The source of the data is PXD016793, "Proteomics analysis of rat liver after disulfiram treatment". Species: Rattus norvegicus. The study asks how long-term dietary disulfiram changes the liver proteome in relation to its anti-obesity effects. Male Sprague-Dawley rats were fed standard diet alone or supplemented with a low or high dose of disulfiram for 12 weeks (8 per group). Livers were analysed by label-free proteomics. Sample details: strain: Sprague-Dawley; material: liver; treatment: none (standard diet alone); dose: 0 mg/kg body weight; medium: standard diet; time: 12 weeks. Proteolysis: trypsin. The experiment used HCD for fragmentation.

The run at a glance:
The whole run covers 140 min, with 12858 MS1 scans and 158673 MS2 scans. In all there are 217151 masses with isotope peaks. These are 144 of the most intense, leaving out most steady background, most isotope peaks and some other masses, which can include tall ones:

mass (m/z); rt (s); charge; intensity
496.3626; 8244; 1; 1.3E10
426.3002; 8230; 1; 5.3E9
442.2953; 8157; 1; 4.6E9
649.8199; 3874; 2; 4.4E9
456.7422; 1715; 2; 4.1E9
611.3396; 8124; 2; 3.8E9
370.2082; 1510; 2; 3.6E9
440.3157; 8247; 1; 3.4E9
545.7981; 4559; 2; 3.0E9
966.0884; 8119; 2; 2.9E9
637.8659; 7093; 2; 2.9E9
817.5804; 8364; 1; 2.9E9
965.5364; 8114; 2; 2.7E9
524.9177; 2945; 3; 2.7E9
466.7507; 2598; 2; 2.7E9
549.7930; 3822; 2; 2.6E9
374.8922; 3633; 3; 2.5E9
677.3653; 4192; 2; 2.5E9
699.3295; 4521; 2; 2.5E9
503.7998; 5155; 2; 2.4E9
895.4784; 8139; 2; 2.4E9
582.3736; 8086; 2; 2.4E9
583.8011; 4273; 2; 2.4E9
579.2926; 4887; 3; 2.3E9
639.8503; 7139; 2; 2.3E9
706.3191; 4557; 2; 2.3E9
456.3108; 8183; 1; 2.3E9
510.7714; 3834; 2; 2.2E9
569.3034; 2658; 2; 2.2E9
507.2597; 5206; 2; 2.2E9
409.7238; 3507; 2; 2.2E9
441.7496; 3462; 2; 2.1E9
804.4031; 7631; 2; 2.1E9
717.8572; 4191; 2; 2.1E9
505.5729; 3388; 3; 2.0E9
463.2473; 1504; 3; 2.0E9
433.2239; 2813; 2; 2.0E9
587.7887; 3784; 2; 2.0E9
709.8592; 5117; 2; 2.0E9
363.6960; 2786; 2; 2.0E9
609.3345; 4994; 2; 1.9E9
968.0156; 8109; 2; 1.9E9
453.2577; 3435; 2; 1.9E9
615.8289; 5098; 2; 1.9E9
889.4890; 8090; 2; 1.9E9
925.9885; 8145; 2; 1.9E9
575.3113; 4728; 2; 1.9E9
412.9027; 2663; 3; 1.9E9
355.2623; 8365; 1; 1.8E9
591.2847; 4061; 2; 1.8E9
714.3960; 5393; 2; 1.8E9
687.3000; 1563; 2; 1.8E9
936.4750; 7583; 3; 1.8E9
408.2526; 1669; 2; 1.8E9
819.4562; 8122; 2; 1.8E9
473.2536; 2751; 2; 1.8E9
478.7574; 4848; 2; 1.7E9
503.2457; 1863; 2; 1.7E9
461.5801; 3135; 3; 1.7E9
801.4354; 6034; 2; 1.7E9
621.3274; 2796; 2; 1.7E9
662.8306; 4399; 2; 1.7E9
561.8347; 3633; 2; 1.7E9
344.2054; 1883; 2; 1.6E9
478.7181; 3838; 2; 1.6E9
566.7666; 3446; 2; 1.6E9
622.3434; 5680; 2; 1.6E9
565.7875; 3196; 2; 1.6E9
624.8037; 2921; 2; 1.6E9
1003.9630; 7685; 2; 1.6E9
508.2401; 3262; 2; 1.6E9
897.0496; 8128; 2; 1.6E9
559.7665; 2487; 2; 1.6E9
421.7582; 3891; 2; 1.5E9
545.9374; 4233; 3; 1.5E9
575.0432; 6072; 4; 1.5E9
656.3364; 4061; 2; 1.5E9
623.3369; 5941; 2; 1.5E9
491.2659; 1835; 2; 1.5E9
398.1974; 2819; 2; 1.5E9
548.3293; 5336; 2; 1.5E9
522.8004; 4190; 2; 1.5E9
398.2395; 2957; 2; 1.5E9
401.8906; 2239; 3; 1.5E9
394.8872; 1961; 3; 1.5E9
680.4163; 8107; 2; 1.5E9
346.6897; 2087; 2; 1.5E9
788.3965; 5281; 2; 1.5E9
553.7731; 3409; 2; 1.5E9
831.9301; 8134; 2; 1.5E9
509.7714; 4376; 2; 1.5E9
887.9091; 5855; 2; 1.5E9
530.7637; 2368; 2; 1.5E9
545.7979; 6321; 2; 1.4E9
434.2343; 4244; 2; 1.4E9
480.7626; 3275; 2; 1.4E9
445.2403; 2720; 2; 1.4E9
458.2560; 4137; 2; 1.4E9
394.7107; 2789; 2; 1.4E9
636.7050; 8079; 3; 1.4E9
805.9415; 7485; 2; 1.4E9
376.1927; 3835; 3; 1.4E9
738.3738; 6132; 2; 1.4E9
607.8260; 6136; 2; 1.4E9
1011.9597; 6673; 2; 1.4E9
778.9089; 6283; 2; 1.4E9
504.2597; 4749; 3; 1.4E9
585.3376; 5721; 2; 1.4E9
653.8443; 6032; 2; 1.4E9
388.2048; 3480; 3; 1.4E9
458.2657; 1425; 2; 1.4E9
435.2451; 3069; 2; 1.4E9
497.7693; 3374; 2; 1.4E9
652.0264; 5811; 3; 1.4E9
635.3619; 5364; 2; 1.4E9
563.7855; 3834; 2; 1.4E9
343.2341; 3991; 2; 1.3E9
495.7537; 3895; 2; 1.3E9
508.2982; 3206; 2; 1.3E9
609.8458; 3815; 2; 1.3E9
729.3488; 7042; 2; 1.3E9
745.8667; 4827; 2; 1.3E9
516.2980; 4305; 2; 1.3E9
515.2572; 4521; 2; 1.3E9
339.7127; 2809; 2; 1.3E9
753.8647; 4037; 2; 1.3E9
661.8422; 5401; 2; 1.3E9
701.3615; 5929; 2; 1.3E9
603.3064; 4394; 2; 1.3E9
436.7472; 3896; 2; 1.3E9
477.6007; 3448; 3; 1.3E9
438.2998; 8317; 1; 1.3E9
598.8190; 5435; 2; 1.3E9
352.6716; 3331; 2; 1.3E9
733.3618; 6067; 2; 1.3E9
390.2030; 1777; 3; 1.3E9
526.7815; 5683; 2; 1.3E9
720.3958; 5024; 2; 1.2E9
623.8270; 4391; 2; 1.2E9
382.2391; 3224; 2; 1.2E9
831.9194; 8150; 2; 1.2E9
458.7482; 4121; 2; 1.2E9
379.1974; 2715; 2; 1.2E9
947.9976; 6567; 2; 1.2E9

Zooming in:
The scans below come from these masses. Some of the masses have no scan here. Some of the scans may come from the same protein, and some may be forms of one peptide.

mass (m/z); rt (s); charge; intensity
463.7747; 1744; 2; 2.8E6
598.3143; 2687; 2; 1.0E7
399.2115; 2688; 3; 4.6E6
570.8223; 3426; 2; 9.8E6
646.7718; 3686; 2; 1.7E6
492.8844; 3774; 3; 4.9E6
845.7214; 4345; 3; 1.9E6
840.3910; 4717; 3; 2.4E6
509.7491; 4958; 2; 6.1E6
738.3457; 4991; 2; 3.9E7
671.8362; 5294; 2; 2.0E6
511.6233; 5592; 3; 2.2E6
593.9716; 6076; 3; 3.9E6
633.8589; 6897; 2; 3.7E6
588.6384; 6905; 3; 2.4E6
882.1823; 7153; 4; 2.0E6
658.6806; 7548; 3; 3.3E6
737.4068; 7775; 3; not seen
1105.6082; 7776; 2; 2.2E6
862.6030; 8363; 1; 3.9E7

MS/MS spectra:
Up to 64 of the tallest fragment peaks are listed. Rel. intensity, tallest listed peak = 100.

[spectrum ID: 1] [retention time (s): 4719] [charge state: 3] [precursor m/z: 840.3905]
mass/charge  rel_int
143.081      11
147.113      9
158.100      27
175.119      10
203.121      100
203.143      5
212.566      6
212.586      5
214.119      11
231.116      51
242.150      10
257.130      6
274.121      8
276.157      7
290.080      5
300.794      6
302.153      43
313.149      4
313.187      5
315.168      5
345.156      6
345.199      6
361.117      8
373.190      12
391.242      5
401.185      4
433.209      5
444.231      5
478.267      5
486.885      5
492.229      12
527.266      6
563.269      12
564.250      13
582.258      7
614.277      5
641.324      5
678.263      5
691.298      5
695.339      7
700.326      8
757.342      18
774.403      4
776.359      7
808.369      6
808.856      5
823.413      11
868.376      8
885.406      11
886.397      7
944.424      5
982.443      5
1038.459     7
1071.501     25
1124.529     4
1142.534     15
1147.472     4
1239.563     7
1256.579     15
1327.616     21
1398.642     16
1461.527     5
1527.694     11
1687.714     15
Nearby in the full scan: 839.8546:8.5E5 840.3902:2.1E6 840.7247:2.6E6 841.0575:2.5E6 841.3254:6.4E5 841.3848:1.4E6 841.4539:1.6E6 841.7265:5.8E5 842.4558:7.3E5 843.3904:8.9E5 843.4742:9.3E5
Fragment assignments:
203.121: a2
231.116: b2
302.153: b3
1071.501: y10
1327.616: y13
757.342: y7
1398.642: y14
1687.714: y16
1256.579: y12
1142.534: y11
373.190: b4
563.269: y5
492.229: y4
885.406: y8
214.119: AAA internal
1527.694: y15
143.081: AA internal
242.150: VAA internal
147.113: y1
868.376: y8-NH3
361.117: C(cam)EA internal
700.326: y6
274.121: LC(cam) internal
1038.459: y20^2
276.157: y2
1239.563: y12-NH3
527.266: b6-H2O
315.168: SVQ internal
944.424: y18^2
444.231: b5
290.080: C(cam)E internal
313.187: VAAA internal
1124.529: y11-H2O
Possible identities: {"MVAAATSSLC(cam)EAANASVQGHASEEK": "99%"}
From: Talin 2 (Tln2, D3ZA84)

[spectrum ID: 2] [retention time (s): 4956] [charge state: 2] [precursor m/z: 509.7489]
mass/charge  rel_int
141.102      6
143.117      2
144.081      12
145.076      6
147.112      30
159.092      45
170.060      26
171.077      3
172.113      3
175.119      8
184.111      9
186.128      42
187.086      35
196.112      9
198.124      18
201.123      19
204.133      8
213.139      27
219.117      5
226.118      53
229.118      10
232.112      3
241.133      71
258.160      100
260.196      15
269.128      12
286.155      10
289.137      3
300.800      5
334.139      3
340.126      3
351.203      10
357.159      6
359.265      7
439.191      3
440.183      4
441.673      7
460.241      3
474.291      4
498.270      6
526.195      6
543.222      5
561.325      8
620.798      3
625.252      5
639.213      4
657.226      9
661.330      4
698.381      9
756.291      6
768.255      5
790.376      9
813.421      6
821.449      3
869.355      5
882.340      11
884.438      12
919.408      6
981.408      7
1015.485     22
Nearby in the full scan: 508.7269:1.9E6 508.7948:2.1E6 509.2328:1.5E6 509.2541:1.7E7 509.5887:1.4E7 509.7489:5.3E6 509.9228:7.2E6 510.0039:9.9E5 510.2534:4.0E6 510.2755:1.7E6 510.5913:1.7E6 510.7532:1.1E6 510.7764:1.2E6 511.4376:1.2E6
Fragment assignments:
147.112: y1
201.123: a2
351.203: y3
229.118: b2
790.376: y6
204.133: y2
498.270: y4
919.408: y7
661.330: y5
Possible identities: {"VEEYFFGK": "90%"}
From: Endoplasmic reticulum aminopeptidase 1 (Erap1, Q9JJ22)
Probably mixed in: WVPQMADHSDVLK, charge 3, m/z 509.25; its peaks: y2 260.196, b2 286.155, y3 359.265, y4 474.291, y5 561.325, y6 698.381, y9 1015.485

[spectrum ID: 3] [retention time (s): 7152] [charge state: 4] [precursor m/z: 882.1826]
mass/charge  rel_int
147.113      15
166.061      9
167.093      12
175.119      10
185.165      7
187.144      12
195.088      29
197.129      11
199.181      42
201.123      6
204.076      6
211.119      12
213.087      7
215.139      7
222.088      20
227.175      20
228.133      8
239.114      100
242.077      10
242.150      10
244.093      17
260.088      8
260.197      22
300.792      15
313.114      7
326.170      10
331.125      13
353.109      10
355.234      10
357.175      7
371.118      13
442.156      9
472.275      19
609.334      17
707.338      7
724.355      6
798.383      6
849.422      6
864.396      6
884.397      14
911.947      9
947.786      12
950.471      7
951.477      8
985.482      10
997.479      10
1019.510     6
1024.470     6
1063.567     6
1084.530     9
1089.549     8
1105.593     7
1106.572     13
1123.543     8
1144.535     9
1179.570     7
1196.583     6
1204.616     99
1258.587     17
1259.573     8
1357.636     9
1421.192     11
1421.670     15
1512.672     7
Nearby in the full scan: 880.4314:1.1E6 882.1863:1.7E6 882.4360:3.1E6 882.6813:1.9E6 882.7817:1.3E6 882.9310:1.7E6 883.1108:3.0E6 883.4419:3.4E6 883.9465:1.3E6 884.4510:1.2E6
Fragment assignments: no assignments
Possible identities: no reliable match

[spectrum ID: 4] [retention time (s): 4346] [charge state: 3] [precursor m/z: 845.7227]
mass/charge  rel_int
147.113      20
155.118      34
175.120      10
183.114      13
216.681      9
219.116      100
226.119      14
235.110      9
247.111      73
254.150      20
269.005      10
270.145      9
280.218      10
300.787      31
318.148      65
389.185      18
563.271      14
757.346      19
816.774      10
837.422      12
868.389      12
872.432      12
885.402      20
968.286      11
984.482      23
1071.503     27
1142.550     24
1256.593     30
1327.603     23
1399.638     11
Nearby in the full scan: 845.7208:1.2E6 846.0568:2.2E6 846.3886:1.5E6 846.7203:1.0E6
Relative to scan 1, this peptide measures about 16.00 Da heavier. The peaks in common include that scan's y1, y5, y7, y8, y10, y11, y12 and y13. Shifted by that mass: scan 1's b2 to 247.111, b3 to 318.148, b4 to 389.185.
Fragment assignments:
219.116: a2
247.111: b2
318.148: b3
1256.593: y12
1071.503: y10
1142.550: y11
1327.603: y13
984.482: y9
147.113: y1
254.150: b3-CH4SO
885.402: y8
757.346: y7
389.185: b4
563.271: y5
183.114: b2-CH4SO
868.389: y8-NH3
Possible identities: {"M(ox)VAAATSSLC(cam)EAANASVQGHASEEK": "99%"}
From: Talin 2 (Tln2, D3ZA84)

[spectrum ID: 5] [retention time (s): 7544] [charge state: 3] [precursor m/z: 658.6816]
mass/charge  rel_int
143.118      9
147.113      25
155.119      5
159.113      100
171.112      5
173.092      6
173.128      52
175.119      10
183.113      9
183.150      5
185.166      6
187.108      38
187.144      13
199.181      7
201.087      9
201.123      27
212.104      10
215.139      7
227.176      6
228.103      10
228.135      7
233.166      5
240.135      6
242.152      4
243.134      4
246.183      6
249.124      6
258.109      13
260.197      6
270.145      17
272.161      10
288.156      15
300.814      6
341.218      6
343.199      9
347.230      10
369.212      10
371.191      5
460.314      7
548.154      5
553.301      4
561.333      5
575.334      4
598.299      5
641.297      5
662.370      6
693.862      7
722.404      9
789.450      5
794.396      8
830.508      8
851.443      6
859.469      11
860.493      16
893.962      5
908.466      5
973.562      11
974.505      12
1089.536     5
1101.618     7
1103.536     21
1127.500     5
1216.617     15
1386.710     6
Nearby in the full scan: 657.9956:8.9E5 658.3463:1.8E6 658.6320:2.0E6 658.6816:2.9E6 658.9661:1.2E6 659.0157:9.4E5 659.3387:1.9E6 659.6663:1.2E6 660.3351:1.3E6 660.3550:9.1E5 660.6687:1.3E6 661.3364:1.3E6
Fragment assignments:
159.113: a2
173.128: VT-CO internal
187.108: b2
201.123: VT internal
147.113: y1
1103.536: y9
270.145: b3-H2O
1216.617: y10
288.156: b3
187.144: IT-CO internal
258.109: AEG internal
974.505: y8
859.469: y7
272.161: TVA internal
369.212: b4-H2O
347.230: y3
183.113: VT-H2O internal
201.087: AE internal
722.404: y6
143.118: VA-CO internal
215.139: IT internal
460.314: y4
199.181: LI-CO internal
693.862: y12^2
173.092: AE-CO internal
227.176: LI internal
246.183: y2
1386.710: y12
371.191: AEGL internal
893.962: y16^2
171.112: VA internal
575.334: y5
243.134: IE internal
Possible identities: {"SVTVAEGLIEDHFDITVK via the M+1 peak": "99%"}
From: Endoplasmic reticulum aminopeptidase 1 (Erap1, Q9JJ22)

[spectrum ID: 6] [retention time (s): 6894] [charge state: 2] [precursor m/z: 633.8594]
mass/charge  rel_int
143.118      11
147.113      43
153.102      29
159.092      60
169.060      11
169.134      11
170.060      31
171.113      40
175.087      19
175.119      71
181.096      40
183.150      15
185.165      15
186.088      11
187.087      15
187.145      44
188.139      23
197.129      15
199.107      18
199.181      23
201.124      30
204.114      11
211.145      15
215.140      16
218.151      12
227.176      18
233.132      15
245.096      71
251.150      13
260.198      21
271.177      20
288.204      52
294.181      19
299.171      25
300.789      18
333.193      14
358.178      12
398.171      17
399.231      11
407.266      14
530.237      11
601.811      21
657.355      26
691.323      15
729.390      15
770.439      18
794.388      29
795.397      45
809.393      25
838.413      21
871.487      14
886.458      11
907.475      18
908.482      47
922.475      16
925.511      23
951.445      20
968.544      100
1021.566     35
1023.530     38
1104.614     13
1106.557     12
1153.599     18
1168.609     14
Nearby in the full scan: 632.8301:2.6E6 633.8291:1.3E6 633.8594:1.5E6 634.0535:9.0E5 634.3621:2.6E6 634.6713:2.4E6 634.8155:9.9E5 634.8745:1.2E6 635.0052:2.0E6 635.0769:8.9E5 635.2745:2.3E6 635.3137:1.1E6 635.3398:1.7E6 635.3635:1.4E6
Fragment assignments:
968.544: y8
147.113: y1
171.113: b2
153.102: b2-H2O
657.355: y5
299.171: b3
260.198: y2
271.177: a3
770.439: y6
398.171: SYF internal
407.266: y3
871.487: y7
143.118: a2
Possible identities: {"IGQPTISYFLK": "99%"}
From: Large ribosomal subunit protein uL11m (Mrpl11, Q5XIE3)

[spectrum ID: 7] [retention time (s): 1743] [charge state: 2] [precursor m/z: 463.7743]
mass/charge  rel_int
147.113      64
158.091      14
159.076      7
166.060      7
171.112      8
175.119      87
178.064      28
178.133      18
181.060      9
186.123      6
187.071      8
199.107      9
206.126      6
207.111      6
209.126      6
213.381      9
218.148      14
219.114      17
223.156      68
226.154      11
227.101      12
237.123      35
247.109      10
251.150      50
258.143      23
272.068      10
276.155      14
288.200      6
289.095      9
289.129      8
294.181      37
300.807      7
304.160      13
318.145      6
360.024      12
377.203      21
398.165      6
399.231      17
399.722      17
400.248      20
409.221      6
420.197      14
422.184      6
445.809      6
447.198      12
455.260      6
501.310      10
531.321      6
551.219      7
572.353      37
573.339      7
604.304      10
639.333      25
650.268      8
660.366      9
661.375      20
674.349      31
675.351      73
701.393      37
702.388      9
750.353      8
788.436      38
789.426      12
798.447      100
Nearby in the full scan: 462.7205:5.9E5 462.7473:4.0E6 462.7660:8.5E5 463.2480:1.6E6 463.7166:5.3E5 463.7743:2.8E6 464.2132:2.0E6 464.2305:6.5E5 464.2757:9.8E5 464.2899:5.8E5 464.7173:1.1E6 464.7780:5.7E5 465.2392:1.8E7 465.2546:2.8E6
Fragment assignments:
798.447: y8
175.119: y1
572.353: y6
701.393: y7
399.722: y8^2
158.091: y1-NH3
226.154: b2
501.310: y5
288.200: y2
209.126: b2-NH3
455.260: parent-NH3^2
Possible identities: {"KPEAGGVIR": "99%"}
From: Large ribosomal subunit protein uL11m (Mrpl11, Q5XIE3)

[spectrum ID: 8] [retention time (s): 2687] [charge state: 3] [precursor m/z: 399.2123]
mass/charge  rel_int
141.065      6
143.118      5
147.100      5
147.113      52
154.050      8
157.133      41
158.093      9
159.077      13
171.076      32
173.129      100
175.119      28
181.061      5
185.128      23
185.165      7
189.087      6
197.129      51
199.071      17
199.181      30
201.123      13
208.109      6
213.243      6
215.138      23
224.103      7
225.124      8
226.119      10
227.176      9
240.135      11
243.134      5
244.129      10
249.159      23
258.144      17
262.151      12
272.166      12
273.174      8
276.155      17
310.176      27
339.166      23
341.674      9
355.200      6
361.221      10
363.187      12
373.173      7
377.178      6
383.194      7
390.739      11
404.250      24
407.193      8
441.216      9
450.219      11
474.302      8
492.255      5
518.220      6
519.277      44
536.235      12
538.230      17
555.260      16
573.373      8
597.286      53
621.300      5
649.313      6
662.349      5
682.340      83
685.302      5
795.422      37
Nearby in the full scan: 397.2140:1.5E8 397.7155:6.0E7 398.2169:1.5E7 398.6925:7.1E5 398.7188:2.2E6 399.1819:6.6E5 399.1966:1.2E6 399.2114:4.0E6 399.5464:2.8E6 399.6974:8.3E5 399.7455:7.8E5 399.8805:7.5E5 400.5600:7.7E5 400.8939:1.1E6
Fragment assignments:
682.340: y5
147.113: y1
519.277: y4
795.422: y6
404.250: y3
199.071: b2-H2O
258.144: y2-H2O
276.155: y2
536.235: YDKE internal
341.674: y5^2
407.193: YDK internal
373.173: DKE internal
383.194: b4-H2O
189.087: a2
Possible identities: {"ESALLYDKEK": "99%"}
From: Endoplasmic reticulum aminopeptidase 1 (Erap1, Q9JJ22)

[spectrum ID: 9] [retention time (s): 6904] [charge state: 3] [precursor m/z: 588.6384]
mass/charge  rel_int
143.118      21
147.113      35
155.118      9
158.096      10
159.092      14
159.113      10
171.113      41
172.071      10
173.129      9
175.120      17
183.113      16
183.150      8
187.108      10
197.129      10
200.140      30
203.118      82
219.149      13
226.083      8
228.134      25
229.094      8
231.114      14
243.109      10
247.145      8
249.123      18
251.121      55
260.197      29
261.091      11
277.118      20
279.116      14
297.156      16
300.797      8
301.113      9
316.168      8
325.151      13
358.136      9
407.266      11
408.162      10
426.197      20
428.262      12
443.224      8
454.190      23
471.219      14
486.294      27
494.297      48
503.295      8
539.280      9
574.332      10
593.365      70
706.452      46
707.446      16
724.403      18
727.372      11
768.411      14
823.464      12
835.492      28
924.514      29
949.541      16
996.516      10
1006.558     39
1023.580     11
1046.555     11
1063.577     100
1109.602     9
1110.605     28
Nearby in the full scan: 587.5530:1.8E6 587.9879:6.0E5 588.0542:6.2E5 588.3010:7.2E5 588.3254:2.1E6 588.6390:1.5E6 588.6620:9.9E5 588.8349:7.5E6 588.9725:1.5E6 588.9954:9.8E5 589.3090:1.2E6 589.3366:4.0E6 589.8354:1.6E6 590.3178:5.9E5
Fragment assignments:
251.121: a2
1006.558: y9-NH3
147.113: y1
924.514: y8
260.197: y2
1110.605: y10
486.294: y4
724.403: y6
279.116: b2
823.464: y7
1023.580: y9
408.162: b3
503.295: y9-H2O^2
Possible identities: {"FMEFVSVTVTHPELK": "99%"}
From: Endoplasmic reticulum aminopeptidase 1 (Erap1, Q9JJ22)
Probably mixed in: LGGNEIVSFLK, charge 2, m/z 588.83; its peaks: b2 171.113, b3 228.134, y3 407.266, b5 471.219, y4 494.297, y5 593.365, y6 706.452, y7 835.492, y10 1063.577

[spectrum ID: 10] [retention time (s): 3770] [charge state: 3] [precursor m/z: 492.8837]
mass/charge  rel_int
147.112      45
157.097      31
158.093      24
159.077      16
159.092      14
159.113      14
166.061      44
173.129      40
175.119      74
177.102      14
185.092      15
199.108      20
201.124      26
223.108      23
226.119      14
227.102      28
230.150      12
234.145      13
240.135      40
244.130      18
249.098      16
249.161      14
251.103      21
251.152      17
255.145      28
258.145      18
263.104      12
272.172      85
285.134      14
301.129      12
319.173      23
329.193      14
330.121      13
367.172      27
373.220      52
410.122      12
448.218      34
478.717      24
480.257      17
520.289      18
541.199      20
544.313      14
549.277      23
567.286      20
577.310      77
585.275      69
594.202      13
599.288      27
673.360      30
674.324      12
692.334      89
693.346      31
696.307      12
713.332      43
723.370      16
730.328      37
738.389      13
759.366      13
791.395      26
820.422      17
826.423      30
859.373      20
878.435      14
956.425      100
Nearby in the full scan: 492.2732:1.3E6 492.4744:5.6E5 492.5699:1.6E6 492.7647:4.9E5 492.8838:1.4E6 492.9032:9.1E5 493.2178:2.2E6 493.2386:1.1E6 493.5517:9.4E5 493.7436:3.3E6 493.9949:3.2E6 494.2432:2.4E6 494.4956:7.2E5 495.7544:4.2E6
Fragment assignments: no assignments
Possible identities: not identified
A peptide near this m/z would explain some peaks: TQHLSVETSYLQHESGR, charge 4, m/z 493.74; its peaks: y1 175.119, y3 319.173, b3 367.172, y4 448.218, b4 480.257, b5 567.286, y5 585.275, y6 713.332

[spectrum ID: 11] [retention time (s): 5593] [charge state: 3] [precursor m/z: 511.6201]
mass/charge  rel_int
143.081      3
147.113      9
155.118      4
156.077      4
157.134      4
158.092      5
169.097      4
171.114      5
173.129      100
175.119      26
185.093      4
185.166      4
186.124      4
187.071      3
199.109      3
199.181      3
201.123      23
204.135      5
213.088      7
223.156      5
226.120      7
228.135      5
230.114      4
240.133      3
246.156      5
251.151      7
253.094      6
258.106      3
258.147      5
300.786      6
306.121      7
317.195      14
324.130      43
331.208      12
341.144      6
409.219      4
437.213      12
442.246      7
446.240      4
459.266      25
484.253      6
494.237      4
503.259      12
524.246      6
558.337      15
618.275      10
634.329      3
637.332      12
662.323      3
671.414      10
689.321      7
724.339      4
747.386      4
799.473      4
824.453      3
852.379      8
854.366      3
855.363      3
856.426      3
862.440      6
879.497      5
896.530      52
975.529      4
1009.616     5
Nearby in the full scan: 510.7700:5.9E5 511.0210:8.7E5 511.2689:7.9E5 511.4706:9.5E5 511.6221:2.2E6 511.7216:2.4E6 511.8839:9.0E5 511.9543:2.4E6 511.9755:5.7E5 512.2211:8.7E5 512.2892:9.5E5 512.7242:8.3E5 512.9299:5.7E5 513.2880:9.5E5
Fragment assignments:
173.129: a2
896.530: y8
324.130: ADH internal
175.119: y1
459.266: y4
201.123: b2
558.337: y5
637.332: b6
437.213: ADHI internal
331.208: y3
671.414: y6
251.151: HI internal
226.120: PQ internal
442.246: y4-NH3
524.246: b5
862.440: b8
253.094: DH internal
223.156: HI-CO internal
879.497: y8-NH3
158.092: y1-NH3
228.135: VQ internal
1009.616: y9
171.114: VA internal
975.529: b9
799.473: y7
187.071: AD internal
Possible identities: {"TVADHIPQLVQGVR": "90%"}
From: Talin 2 (Tln2, D3ZA84)

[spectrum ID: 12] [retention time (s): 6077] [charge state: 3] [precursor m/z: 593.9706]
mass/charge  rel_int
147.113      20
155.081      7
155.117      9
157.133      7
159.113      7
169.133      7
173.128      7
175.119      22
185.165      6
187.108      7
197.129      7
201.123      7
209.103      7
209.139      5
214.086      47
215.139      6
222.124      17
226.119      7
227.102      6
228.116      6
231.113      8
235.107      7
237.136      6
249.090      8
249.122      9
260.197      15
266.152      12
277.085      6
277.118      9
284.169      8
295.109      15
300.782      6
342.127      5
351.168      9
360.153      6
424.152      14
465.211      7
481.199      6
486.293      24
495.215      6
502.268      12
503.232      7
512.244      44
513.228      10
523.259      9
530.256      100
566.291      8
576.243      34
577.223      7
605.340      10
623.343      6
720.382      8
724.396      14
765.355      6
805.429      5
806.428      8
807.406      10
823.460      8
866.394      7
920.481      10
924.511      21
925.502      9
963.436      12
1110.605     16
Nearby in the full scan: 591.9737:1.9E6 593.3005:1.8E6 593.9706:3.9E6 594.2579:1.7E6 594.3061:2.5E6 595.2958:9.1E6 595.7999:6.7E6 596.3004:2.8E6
Relative to scan 9, this peptide measures about 16.00 Da heavier. The peaks in common include that scan's y1, y2, y4, y6, y7, y8 and y10. Moved by the same mass: scan 9's b2 to 295.109, b3 to 424.152.
Fragment assignments:
486.293: y4
924.511: y8
147.113: y1
1110.605: y10
260.197: y2
295.109: b2
724.396: y6
424.152: b3
605.340: y11^2
823.460: y7
806.428: y7-NH3
231.113: b2-CH4SO
465.211: THPE internal
623.343: y5
360.153: b3-CH4SO
Possible identities: {"FM(ox)EFVSVTVTHPELK": "99%"}
From: Endoplasmic reticulum aminopeptidase 1 (Erap1, Q9JJ22)

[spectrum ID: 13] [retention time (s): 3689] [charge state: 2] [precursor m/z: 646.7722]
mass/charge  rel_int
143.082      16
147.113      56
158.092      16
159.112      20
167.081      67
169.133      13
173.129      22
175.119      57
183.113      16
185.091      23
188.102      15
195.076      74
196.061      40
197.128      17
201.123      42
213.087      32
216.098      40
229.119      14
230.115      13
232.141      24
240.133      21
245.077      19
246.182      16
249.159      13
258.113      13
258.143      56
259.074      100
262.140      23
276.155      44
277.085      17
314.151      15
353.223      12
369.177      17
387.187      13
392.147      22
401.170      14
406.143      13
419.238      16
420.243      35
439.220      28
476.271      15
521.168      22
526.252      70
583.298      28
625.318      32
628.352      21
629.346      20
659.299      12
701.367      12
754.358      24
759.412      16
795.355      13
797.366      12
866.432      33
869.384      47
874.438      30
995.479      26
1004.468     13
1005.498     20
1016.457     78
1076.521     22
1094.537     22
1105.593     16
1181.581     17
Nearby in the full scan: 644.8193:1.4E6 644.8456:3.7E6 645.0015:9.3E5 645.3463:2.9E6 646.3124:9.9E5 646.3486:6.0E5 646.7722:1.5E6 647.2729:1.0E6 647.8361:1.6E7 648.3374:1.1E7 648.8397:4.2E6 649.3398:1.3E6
Fragment assignments:
259.074: b2-H2O
1016.457: y8
526.252: y4
258.143: y2-H2O
147.113: y1
869.384: y7
276.155: y2
213.087: b2-CH4SO
625.318: y5
439.220: y3
754.358: y6
521.168: b4-H2O
392.147: FDE internal
369.177: y6-NH3^2
277.085: b2
406.143: b3-H2O
Possible identities: {"EM(ox)FDEVSYEK": "99%"}
From: Endoplasmic reticulum aminopeptidase 1 (Erap1, Q9JJ22)

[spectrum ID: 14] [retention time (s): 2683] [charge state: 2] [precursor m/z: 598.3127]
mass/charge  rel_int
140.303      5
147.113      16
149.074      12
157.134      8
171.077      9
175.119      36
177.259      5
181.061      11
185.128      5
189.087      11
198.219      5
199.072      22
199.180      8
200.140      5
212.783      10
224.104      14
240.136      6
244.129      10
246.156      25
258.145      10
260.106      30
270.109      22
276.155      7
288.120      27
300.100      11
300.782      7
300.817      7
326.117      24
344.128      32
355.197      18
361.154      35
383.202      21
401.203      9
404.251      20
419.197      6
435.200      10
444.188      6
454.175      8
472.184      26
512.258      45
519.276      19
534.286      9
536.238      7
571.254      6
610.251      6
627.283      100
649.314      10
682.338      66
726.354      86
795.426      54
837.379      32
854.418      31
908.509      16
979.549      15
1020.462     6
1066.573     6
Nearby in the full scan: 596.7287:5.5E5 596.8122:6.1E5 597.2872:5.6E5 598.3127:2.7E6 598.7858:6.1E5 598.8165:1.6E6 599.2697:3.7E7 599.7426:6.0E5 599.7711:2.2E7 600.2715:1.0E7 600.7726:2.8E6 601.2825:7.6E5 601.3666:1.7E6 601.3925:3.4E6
The same neutral mass as scan 8, at another charge and at about the same time. Shared peaks include that scan's y1, y2, y3, y4, y5 and y6.
Fragment assignments:
682.338: y5
795.426: y6
288.120: b3
270.109: b3-H2O
199.072: b2-H2O
404.251: y3
519.276: y4
908.509: y7
147.113: y1
979.549: y8
189.087: a2
258.145: y2-H2O
401.203: b4
536.238: YDKE internal
276.155: y2
1066.573: y9
Possible identities: {"ESALLYDKEK": "99%"}
From: Endoplasmic reticulum aminopeptidase 1 (Erap1, Q9JJ22)

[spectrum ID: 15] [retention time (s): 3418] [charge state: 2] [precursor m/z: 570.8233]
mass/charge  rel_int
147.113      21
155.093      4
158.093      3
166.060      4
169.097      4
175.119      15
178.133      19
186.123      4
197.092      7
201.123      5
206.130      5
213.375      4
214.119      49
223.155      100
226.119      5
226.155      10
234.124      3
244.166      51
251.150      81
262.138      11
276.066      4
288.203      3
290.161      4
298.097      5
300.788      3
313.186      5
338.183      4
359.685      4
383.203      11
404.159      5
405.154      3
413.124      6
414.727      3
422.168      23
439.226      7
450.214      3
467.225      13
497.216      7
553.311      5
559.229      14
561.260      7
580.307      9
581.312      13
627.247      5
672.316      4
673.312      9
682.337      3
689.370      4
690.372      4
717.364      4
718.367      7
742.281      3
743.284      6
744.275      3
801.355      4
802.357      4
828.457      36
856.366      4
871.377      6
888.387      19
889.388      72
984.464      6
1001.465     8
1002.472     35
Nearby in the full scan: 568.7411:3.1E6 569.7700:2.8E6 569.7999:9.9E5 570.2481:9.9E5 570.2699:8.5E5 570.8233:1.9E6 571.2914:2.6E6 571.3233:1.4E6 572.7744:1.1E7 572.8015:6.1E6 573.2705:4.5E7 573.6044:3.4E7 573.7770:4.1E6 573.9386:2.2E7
Fragment assignments: no assignments
Possible identities: no confident match

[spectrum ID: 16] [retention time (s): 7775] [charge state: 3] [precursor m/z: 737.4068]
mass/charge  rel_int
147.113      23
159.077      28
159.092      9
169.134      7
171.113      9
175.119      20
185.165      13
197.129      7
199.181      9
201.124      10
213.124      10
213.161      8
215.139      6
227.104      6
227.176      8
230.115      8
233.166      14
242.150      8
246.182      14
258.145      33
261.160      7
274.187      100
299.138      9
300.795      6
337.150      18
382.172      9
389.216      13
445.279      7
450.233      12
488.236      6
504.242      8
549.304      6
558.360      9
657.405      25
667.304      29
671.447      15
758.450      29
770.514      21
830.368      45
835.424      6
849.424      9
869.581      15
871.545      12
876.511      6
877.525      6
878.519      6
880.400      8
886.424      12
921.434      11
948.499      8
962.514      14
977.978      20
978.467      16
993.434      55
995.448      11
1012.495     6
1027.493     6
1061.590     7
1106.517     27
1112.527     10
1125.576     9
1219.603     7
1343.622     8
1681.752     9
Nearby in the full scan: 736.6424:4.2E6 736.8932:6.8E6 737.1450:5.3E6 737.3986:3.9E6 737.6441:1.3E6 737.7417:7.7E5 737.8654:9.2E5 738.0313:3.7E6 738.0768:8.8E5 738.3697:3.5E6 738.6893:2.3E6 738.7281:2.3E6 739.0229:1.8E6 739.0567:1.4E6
Fragment assignments:
147.113: y1
770.514: y7
671.447: y6
869.581: y8
886.424: b10
1112.527: b12
558.360: y5
171.113: b2
242.150: b3
445.279: y4
Possible identities: {"LGAASLGSNDPETQVVLINAIK": "90%"}
From: Talin 2 (Tln2, D3ZA84)

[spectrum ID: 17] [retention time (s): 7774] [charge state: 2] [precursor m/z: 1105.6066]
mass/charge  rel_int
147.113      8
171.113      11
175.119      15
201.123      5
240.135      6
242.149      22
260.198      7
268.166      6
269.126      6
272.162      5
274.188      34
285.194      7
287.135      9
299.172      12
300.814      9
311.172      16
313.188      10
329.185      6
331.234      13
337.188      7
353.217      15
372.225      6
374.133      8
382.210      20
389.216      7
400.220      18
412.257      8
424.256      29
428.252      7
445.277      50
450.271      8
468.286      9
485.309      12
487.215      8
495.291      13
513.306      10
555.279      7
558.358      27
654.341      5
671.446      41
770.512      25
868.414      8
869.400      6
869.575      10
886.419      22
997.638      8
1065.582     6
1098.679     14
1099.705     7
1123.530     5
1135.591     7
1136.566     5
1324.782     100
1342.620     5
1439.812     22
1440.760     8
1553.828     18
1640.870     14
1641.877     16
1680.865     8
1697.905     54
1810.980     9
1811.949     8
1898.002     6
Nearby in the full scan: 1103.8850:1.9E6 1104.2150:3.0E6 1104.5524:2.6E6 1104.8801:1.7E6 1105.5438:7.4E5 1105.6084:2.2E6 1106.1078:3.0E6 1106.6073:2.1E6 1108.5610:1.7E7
The same neutral mass as scan 16, in a different charge state and at about the same time. The peaks in common include scan 16's b3, b10, y1, y4, y5, y6, y7 and y8.
Fragment assignments:
1324.782: y12
1697.905: y16
445.277: y4
671.446: y6
558.358: y5
770.512: y7
242.149: b3
1439.812: y13
886.419: b10
382.210: b5-H2O
1553.828: y14
400.220: b5
1641.877: y15 isotope
1098.679: y10
1640.870: y15
495.291: b6-H2O
331.234: y3
485.309: a6
299.172: INA internal
171.113: b2
513.306: b6
313.188: b4
869.575: y8
1810.980: y17
287.135: GAAS internal
997.638: y9
412.257: LINA internal
868.414: b10-H2O
374.133: GSND internal
147.113: y1
1680.865: y16-NH3
555.279: PETQV internal
260.198: y2
285.194: a4
428.252: y4-NH3
372.225: a5
869.400: b10-NH3
1898.002: y18
654.341: PETQVV internal
201.123: SL internal
272.162: ASL internal
Possible identities: {"LGAASLGSNDPETQVVLINAIK": "99%"}
From: Talin 2 (Tln2, D3ZA84)

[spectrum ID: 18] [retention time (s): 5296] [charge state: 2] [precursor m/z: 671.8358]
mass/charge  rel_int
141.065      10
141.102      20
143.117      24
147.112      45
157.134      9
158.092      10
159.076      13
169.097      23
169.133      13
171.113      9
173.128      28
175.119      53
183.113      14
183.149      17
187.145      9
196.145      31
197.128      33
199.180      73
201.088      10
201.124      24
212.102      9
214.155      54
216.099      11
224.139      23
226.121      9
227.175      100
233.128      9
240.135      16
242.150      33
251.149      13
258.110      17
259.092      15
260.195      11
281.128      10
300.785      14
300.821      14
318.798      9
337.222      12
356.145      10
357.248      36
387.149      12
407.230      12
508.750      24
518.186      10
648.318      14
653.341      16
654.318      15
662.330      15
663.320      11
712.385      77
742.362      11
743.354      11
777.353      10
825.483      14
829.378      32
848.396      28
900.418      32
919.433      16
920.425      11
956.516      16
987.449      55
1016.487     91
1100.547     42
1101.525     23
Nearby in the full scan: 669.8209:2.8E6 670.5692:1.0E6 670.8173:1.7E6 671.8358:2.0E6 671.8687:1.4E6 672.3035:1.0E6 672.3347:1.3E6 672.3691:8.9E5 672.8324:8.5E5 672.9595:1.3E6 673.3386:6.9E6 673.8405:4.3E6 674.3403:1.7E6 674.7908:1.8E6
Fragment assignments:
712.385: y6
147.112: y1
357.248: y3
258.110: b3
956.516: y8
825.483: y7
387.149: b4
260.195: y2
663.320: parent-NH3^2
518.186: b5
Possible identities: {"GAEEMLPEEPLK": "90%"}
From: Endoplasmic reticulum aminopeptidase 1 (Erap1, Q9JJ22)

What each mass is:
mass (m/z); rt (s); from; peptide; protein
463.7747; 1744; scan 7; KPEAGGVIR; Mrpl11
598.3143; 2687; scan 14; ESALLYDKEK; Erap1
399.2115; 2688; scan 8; ESALLYDKEK; Erap1
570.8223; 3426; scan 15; unlabelled; -
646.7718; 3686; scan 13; EM(ox)FDEVSYEK; Erap1
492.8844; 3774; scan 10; unlabelled; -
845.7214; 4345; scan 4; M(ox)VAAATSSLC(cam)EAANASVQGHASEEK; Tln2
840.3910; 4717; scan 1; MVAAATSSLC(cam)EAANASVQGHASEEK; Tln2
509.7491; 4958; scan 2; VEEYFFGK; Erap1
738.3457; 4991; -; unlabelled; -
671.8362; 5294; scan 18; GAEEMLPEEPLK; Erap1
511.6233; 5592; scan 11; TVADHIPQLVQGVR; Tln2
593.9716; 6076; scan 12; FM(ox)EFVSVTVTHPELK; Erap1
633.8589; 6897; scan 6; IGQPTISYFLK; Mrpl11
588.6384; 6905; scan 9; FMEFVSVTVTHPELK; Erap1
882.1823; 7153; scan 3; unlabelled; -
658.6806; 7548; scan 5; SVTVAEGLIEDHFDITVK via the M+1 peak; Erap1
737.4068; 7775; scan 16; LGAASLGSNDPETQVVLINAIK; Tln2
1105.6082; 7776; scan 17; LGAASLGSNDPETQVVLINAIK; Tln2
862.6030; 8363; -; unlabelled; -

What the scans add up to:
- Scans 1, 4, 11, 16 and 17: 3 peptides of Talin 2 (Tln2, D3ZA84). These scans cover residues 962-975, 2067-2088 and 2402-2426 of its 2559 residues.
- Scans 2, 5, 8, 9, 12, 13, 14 and 18: 6 peptides of Endoplasmic reticulum aminopeptidase 1 (Erap1, Q9JJ22). These scans cover residues 99-110, 213-230, 318-327, 370-392 and 420-429 of its 930 residues.
- Scans 6 and 7: 2 peptides of Large ribosomal subunit protein uL11m (Mrpl11, Q5XIE3). These scans cover residues 13-21 and 82-92 of its 203 residues.